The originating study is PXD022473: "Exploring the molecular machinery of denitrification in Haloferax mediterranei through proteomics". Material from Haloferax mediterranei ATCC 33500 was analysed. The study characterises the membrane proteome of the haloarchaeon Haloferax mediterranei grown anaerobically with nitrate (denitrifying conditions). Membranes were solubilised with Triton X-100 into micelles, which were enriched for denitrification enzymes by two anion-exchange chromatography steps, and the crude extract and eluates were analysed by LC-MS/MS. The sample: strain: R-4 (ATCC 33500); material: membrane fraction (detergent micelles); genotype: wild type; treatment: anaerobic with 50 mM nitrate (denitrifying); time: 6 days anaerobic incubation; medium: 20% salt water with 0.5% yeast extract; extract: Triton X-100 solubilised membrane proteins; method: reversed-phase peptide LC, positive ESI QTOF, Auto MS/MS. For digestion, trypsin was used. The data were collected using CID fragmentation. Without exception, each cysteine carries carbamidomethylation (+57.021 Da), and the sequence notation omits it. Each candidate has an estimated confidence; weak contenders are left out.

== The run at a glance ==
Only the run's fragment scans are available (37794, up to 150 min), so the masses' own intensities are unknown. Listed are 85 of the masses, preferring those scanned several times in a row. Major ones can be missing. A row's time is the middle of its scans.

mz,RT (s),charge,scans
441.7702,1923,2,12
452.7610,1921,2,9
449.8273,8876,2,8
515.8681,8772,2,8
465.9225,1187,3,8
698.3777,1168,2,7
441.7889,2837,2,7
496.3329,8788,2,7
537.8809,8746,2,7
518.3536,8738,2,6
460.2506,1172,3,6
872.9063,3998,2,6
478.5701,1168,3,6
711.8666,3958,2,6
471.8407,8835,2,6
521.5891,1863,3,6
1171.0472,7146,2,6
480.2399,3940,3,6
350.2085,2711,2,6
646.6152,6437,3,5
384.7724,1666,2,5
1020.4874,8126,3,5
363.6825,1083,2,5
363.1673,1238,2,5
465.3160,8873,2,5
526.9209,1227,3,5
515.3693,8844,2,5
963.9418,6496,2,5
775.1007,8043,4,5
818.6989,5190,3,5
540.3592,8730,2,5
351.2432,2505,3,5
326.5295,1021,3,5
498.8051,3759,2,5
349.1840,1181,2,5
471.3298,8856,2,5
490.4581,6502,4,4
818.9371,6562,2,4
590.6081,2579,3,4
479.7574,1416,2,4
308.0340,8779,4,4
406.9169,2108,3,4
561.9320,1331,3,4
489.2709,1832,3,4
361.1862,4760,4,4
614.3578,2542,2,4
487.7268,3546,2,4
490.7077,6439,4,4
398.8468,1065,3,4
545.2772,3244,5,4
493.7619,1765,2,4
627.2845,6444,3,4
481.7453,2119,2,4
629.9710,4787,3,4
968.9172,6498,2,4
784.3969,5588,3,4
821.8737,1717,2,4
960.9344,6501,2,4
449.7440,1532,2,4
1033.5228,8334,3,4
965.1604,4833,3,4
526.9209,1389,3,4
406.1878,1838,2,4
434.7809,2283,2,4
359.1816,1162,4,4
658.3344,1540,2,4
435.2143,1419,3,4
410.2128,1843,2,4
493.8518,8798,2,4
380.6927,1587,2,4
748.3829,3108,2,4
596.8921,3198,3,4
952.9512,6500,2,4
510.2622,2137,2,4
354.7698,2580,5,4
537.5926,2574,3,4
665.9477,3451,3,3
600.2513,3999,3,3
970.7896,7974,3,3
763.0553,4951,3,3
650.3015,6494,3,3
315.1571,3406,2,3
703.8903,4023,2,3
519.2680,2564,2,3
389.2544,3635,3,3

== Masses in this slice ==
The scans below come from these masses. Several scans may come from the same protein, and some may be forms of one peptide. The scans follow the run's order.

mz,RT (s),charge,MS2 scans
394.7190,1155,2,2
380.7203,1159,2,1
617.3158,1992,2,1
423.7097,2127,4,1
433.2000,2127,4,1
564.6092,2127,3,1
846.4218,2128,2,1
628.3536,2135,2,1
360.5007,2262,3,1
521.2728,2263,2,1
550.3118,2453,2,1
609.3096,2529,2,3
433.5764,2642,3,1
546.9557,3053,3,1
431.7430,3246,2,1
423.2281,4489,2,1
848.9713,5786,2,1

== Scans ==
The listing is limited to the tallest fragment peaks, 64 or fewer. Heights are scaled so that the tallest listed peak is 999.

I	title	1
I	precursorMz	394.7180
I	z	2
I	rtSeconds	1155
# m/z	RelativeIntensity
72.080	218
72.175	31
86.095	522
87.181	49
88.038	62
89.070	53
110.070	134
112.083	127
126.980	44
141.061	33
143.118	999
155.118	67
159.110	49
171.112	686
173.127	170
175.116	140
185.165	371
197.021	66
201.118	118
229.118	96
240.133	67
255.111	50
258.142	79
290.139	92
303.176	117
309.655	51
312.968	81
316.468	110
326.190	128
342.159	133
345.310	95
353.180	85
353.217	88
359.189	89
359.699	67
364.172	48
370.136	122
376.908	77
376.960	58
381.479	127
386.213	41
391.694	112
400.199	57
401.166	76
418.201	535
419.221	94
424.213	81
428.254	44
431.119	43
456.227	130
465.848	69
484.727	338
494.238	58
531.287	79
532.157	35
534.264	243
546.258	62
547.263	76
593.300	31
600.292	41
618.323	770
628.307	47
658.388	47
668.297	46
What each peak is:
175.12,y1
418.20,y4
531.29,y5
618.32,y6
171.11,b2
258.14,b3
428.25,b5
400.20,y4-H2O
240.13,b3-H2O
353.22,b4-H2O
143.12,a2
72.08,imm. V
86.10,imm. L/I
88.04,imm. D
Candidates, best first:
1. AVSIGADR (fairly confident, 95%)

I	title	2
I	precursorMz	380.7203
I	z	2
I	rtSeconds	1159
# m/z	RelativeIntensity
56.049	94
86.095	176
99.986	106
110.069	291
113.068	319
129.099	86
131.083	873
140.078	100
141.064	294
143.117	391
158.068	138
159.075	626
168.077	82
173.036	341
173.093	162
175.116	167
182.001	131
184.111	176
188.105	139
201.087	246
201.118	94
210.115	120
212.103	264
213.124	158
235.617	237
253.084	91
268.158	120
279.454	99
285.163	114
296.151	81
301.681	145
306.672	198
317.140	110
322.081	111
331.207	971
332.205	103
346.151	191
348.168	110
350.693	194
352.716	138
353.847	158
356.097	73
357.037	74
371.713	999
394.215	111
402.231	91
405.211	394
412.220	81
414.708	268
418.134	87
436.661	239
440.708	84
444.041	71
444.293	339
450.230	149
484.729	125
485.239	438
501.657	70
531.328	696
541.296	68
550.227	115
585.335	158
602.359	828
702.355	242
What each peak is:
175.12,y1
331.21,y3
444.29,y4
531.33,y5
602.36,y6
301.68,y6++
159.08,b2
317.14,b4
585.34,y6-NH3
141.06,b2-H2O
212.10,b3-H2O
412.22,b5-H2O
131.08,a2
371.71,parent-H2O++
86.10,imm. L/I
Candidates, best first:
1. GTASIGVR (confident, 98%)

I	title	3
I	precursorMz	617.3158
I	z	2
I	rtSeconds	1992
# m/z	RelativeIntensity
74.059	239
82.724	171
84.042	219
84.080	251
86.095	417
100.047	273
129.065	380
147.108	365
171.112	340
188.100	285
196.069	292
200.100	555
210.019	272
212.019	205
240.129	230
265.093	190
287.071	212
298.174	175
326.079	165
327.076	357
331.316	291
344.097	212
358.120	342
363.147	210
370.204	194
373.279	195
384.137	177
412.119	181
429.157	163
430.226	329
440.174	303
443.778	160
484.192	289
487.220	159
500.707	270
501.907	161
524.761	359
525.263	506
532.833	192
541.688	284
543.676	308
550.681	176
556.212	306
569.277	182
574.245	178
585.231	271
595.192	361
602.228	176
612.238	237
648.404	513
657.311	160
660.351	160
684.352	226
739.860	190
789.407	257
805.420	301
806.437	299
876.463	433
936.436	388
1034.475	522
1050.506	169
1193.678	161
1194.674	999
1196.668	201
What each peak is:
660.35,y6
789.41,y7
936.44,y8
525.26,y9++
298.17,b3
574.25,b5
74.06,imm. T
84.08,imm. K-NH3
86.10,imm. L/I
Candidates, best first:
1. SPLM(+15.99)EPTSVEK (fairly confident, 90%)

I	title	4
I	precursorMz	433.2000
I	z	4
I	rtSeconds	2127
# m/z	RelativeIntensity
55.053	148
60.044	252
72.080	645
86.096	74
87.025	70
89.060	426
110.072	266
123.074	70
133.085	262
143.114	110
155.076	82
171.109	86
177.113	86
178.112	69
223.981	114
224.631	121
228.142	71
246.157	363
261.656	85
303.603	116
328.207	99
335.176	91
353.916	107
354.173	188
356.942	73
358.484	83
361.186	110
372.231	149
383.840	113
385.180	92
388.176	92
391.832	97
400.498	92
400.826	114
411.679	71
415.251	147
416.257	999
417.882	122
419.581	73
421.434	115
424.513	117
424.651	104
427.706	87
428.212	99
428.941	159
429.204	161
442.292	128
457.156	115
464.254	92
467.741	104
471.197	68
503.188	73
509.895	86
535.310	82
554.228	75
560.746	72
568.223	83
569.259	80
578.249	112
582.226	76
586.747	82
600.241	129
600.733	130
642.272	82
What each peak is: -
Candidates, best first: unknown

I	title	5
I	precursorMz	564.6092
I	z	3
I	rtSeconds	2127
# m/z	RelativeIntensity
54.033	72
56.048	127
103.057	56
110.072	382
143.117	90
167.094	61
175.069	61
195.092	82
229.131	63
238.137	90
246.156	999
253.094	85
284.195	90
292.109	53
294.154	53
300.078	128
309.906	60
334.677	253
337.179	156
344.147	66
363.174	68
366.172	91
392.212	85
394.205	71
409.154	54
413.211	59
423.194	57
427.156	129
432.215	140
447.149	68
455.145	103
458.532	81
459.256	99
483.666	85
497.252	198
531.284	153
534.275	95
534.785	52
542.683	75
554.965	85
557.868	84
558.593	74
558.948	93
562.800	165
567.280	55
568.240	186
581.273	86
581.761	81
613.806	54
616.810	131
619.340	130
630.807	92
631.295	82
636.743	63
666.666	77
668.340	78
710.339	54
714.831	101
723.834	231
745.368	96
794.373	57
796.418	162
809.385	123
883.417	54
What each peak is:
246.16,y2
432.22,y4
531.28,y5
668.34,y6
334.68,y6++
796.42,y8
534.28,y11++
562.80,y12++
619.34,y13++
745.37,y15++
497.25,y15+++
455.15,b4
568.24,b5
809.39,b8
581.27,b12++
630.81,b13++
723.83,b15++
229.13,y2-NH3
794.37,y16-NH3++
300.08,b3-H2O
714.83,b15-H2O++
175.07,a2
427.16,a4
558.59,parent-H2O+++
253.09,internal DH
284.20,internal IGI
294.15,internal GHV
110.07,imm. H
Candidates, best first:
1. SDDHIGIASAGHVADAR (confident, 99%)

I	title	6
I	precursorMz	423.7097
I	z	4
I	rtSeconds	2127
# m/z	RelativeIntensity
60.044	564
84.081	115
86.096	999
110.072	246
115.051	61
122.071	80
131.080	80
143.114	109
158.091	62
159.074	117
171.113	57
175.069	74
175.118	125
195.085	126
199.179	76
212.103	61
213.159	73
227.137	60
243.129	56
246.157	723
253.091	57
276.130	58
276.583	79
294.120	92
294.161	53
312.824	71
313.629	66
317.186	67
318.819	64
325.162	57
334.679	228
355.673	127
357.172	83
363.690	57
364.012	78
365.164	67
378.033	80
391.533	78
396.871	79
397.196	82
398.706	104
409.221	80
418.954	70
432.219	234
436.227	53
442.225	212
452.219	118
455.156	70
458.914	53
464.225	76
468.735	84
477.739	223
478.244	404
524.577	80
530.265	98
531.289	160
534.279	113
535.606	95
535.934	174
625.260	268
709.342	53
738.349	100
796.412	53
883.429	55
The same neutral mass as scan 5, at another charge and at about the same time. Shared peaks include that scan's b4, y2, y4, y5, y6++, y8 and y11++.
What each peak is:
175.12,y1
246.16,y2
432.22,y4
531.29,y5
334.68,y6++
796.41,y8
398.71,y8++
883.43,y9
442.23,y9++
477.74,y10++
534.28,y11++
458.91,y14+++
535.61,y16+++
455.16,b4
625.26,b6
738.35,b7
158.09,y1-NH3
468.74,y10-H2O++
60.04,a1
175.07,a2
171.11,internal IG
86.10,imm. L/I
110.07,imm. H
Candidates, best first:
1. SDDHIGIASAGHVADAR (confident, 99%)

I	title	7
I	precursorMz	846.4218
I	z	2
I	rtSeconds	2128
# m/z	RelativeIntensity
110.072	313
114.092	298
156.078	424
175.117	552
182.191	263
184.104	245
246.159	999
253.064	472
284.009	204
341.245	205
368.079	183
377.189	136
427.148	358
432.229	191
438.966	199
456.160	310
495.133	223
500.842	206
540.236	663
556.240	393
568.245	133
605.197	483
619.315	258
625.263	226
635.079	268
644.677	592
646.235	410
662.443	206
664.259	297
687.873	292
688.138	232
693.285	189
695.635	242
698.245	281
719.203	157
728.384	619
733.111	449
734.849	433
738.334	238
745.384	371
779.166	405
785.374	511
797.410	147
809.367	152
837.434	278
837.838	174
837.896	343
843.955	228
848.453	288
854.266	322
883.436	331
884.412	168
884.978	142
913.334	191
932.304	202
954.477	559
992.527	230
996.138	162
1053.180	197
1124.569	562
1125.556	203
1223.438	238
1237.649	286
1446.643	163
The same neutral mass as scan 6, in a different charge state and at about the same time. Shared peaks include scan 6's b6, b7, y1, y2 and y9.
What each peak is:
175.12,y1
246.16,y2
883.44,y9
954.48,y10
1124.57,y12
1237.65,y13
687.87,y14++
745.38,y15++
568.25,b5
625.26,b6
738.33,b7
809.37,b8
1446.64,b15
540.24,a5
837.90,parent-NH3++
110.07,imm. H
Candidates, best first:
1. SDDHIGIASAGHVADAR (fairly confident, 90%)

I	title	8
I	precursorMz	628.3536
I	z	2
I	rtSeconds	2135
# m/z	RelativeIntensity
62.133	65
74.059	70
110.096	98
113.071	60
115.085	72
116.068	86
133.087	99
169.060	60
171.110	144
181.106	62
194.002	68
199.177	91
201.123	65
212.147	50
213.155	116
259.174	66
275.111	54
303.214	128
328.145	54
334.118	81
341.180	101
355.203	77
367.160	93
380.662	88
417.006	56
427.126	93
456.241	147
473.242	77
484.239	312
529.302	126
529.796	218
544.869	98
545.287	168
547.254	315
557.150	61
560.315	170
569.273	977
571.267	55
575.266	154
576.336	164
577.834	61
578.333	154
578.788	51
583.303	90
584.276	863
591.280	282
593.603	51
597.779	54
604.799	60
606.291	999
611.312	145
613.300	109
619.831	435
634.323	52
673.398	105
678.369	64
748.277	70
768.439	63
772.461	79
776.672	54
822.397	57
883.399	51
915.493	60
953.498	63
What each peak is:
303.21,y2
560.32,y5
673.40,y6
772.46,y7
529.30,y10++
577.83,y11++
328.15,b3
484.24,b5
583.30,b6
953.50,b10
367.16,b4-H2O
678.37,b7-H2O
74.06,a1
171.11,a2
456.24,a5
619.83,parent-NH3++
Candidates, best first:
1. TPEGVVLAADKR (confident, 99%)

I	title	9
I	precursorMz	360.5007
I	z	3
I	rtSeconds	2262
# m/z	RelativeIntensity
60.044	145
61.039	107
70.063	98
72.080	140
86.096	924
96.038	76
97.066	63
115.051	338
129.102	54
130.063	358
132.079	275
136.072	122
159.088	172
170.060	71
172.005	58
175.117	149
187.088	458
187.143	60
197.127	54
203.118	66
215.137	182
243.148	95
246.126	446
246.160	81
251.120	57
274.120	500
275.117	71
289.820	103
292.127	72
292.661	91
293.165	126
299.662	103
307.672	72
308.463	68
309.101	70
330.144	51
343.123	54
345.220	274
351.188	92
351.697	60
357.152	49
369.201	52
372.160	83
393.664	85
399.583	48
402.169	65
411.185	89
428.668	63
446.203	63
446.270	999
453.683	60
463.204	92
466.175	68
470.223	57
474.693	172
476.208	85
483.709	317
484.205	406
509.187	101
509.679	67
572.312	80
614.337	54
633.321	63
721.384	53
What each peak is: -
Candidates, best first: unidentified

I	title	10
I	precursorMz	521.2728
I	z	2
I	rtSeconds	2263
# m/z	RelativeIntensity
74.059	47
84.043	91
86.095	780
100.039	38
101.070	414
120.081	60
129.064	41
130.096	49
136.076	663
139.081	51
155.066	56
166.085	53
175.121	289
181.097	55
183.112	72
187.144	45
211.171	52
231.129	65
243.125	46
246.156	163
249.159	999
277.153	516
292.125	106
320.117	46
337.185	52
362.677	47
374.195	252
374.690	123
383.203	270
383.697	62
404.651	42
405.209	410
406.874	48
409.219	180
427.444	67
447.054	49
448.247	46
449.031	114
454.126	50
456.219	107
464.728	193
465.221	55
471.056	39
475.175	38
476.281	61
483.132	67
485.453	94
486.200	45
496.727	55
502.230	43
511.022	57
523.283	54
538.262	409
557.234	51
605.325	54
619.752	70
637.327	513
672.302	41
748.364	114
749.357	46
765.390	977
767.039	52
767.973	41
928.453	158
What each peak is:
175.12,y1
246.16,y2
409.22,y3
538.26,y4
637.33,y5
765.39,y6
383.20,y6++
928.45,y7
464.73,y7++
277.15,b2
405.21,b3
748.36,y6-NH3
374.20,y6-H2O++
374.69,y6-NH3++
456.22,y7-NH3++
249.16,a2
84.04,imm. E-H2O
86.10,imm. L/I
101.07,imm. Q
136.08,imm. Y
Candidates, best first:
1. LYQVEYAR (tentative, 60%)
2. IYQVEYAR (tentative, 40%)
The sequence fits with Ile and with Leu.

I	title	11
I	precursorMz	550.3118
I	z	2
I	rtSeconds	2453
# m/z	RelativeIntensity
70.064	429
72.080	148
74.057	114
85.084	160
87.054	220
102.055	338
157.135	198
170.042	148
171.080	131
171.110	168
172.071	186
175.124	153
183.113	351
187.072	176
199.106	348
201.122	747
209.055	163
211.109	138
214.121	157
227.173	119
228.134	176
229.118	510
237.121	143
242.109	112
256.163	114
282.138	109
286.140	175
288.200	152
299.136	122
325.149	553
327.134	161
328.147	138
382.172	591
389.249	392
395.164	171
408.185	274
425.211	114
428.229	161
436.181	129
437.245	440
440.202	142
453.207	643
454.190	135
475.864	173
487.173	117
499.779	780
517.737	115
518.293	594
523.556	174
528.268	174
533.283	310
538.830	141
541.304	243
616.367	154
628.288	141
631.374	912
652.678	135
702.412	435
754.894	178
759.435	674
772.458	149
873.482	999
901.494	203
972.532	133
What each peak is:
616.37,y6
772.46,y8
901.49,y9
499.78,y10++
199.11,b2
328.15,b3
171.11,a2
541.30,parent-H2O++
70.06,imm. P
72.08,imm. V
102.06,imm. E
Candidates, best first:
1. TPEGVVLAADK (fairly confident, 90%)

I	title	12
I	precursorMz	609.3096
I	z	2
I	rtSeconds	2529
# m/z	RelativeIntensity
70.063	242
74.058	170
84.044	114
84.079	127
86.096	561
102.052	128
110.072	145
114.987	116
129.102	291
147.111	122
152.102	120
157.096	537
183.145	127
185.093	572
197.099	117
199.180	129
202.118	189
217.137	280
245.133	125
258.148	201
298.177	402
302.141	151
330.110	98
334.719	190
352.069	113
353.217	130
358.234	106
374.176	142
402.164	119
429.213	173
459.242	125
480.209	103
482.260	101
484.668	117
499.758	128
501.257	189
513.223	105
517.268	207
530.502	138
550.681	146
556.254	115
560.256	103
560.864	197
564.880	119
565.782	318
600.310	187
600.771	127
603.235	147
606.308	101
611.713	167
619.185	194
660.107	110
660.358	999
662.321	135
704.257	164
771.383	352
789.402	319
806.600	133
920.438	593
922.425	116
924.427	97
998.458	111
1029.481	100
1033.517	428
Compared with scan 3, this peptide measures about 16.01 Da lighter. Shared peaks include that scan's b3, y6 and y7. Shifted by that mass, divided by the ion's charge: that scan's y8 to 920.44, y9++ to 517.27.
What each peak is:
147.11,y1
660.36,y6
789.40,y7
920.44,y8
1033.52,y9
517.27,y9++
565.78,y10++
185.09,b2
298.18,b3
429.21,b4
129.10,y1-H2O
258.15,y2-H2O
771.38,y7-H2O
157.10,a2
600.31,parent-H2O++
217.14,internal LM-CO
245.13,internal LM
374.18,internal LME
70.06,imm. P
84.04,imm. E-H2O
86.10,imm. L/I
Candidates, best first:
1. SPLMEPTSVEK (confident, 99%)

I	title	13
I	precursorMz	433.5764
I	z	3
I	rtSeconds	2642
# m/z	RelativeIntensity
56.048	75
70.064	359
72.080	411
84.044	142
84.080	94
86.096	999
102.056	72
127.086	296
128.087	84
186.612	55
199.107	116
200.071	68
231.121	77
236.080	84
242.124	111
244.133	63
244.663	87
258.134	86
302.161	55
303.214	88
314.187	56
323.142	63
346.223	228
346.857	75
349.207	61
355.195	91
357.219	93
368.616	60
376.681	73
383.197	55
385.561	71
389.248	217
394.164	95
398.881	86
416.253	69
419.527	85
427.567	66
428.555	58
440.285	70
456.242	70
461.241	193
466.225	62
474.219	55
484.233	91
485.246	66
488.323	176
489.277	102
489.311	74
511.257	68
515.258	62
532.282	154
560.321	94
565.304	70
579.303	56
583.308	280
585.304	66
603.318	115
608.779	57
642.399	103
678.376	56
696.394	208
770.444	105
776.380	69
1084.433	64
Relative to scan 8, this peptide measures about 43.01 Da heavier. Shared peaks include scan 8's b5 and b6. Shifted by that mass: scan 8's y2 to 346.22, y5 to 603.32.
What each peak is:
346.22,y2
461.24,y3
532.28,y4
603.32,y5
302.16,y5++
199.11,b2
484.23,b5
583.31,b6
696.39,b7
515.26,y4-NH3
258.13,y4-NH3++
585.30,y5-H2O
466.23,b5-H2O
565.30,b6-H2O
678.38,b7-H2O
456.24,a5
427.57,parent-H2O+++
70.06,imm. P
72.08,imm. V
84.04,imm. E-H2O
86.10,imm. L/I
102.06,imm. E
Candidates, best first:
1. TPEGVVLAADK(+43.01)R (fairly confident, 90%)

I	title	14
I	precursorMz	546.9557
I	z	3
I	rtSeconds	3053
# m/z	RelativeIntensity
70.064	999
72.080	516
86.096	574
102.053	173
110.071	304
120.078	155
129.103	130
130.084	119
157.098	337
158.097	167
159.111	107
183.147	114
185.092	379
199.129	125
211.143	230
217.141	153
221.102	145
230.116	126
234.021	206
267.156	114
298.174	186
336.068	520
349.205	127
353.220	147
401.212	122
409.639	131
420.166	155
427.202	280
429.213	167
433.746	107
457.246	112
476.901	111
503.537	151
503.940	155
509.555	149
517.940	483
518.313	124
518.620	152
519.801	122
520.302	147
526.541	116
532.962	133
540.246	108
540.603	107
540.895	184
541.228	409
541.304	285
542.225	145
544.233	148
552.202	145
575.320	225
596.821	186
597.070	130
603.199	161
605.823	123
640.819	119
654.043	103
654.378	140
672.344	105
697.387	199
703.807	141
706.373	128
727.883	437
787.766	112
What each peak is:
199.13,y3++
697.39,y5
349.21,y5++
541.30,y9++
605.82,y10++
727.88,y12++
517.94,y13+++
185.09,b2
298.17,b3
429.21,b4
129.10,y1-H2O
130.08,y1-NH3
433.75,y7-NH3++
596.82,y10-H2O++
540.25,b5-H2O
157.10,a2
183.15,internal PL-CO
211.14,internal PL
70.06,imm. P
72.08,imm. V
86.10,imm. L/I
102.05,imm. E
110.07,imm. H
Candidates, best first:
1. SPLMEPTSVEK(+43.01)IHK (doubtful, 15%)
2. SPLMEPTSVEKIHK(+43.01) (doubtful, 15%)
Localization is not certain.

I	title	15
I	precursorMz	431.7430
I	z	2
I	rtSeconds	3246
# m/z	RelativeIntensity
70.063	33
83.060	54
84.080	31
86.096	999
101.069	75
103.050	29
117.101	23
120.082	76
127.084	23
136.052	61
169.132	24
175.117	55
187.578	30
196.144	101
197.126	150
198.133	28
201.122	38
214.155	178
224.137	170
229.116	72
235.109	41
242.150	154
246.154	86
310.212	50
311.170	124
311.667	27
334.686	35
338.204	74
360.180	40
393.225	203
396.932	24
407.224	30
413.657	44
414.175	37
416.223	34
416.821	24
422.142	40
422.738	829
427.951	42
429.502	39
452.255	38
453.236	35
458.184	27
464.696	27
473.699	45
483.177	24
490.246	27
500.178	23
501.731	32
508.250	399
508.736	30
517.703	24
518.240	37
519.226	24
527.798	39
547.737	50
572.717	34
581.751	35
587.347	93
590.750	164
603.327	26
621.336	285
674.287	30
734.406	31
What each peak is:
175.12,y1
246.15,y2
393.23,y3
508.25,y4
621.34,y5
311.17,y5++
734.41,y6
242.15,b2
490.25,y4-H2O
603.33,y5-H2O
224.14,b2-H2O
338.20,b3-NH3
452.26,b4-H2O
453.24,b4-NH3
101.07,a1
214.16,a2
422.74,parent-H2O++
201.12,internal ID-CO
229.12,internal ID
86.10,imm. L/I
120.08,imm. F
Candidates, best first:
1. QLIDFAR (confident, 99%)

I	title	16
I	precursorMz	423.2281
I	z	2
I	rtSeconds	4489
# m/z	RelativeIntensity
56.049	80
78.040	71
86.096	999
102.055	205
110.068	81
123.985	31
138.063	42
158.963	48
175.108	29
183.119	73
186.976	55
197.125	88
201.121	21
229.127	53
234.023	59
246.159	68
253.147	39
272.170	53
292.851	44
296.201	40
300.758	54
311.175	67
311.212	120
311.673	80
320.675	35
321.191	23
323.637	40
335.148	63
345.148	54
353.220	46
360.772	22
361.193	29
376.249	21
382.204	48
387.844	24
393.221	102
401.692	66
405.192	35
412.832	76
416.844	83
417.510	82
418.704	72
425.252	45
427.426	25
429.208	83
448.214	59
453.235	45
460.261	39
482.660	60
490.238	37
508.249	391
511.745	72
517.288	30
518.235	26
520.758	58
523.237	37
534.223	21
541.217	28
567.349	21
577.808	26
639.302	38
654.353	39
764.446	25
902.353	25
Against scan 15, this peptide measures about 17.03 Da lighter. The peaks in common include scan 15's y2, y3, y4 and y5++.
What each peak is:
246.16,y2
393.22,y3
508.25,y4
311.18,y5++
453.24,b4
229.13,y2-NH3
490.24,y4-H2O
197.13,a2
86.10,imm. L/I
Candidates, best first:
1. (-17.03)-QLIDFAR (fairly confident, 95%)

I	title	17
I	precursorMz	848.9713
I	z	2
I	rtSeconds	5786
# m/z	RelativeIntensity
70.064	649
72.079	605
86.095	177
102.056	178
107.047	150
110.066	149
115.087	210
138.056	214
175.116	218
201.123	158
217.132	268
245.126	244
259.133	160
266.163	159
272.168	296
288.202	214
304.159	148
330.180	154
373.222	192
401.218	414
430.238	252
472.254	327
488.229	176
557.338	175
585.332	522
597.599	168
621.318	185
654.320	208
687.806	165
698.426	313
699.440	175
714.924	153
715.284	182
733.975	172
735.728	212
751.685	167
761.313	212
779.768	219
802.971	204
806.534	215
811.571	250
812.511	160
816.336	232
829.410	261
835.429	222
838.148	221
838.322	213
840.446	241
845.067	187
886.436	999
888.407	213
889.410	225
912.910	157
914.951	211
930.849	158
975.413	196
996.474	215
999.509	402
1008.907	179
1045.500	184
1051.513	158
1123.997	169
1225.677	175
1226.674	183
What each peak is:
175.12,y1
272.17,y2
373.22,y3
430.24,y4
829.41,y8
886.44,y9
999.51,y10
1225.68,y12
245.13,b2
401.22,b4
472.25,b5
585.33,b6
698.43,b7
217.13,a2
557.34,a6
840.45,parent-NH3++
70.06,imm. P
72.08,imm. V
86.10,imm. L/I
102.06,imm. E
1226.67,y12 13C
Candidates, best first:
1. PFGVALLIGGVENGTPR (confident, 99%)

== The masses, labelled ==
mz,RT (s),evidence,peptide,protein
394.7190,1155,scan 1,AVSIGADR,psmA
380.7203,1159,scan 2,GTASIGVR,psmA
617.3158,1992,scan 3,SPLM(+15.99)EPTSVEK,psmA
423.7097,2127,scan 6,SDDHIGIASAGHVADAR,psmA
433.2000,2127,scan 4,not assigned,-
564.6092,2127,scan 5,SDDHIGIASAGHVADAR,psmA
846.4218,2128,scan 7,SDDHIGIASAGHVADAR,psmA
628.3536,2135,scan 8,TPEGVVLAADKR,psmA
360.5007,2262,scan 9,not assigned,-
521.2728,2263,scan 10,LYQVEYAR (I or L uncertain),psmA
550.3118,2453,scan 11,TPEGVVLAADK,psmA
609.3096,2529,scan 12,SPLMEPTSVEK,psmA
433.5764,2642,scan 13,TPEGVVLAADK(+43.01)R,psmA
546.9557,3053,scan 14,SPLMEPTSVEK(+43.01)IHK (only a guess),"psmA, if the peptide is right"
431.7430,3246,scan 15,QLIDFAR,psmA
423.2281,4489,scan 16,(-17.03)-QLIDFAR,psmA
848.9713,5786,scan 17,PFGVALLIGGVENGTPR,psmA

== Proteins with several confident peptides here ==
- Scans 1, 2, 3, 5, 6, 7, 8, 10, 11, 12, 13, 15, 16 and 17: 9 peptides of Proteasome subunit alpha (psmA, I3R3K5). These scans cover residues 23-30, 36-55, 58-68, 72-95, 133-149 and 164-171 of its 252 residues. Scan 14 may belong here too.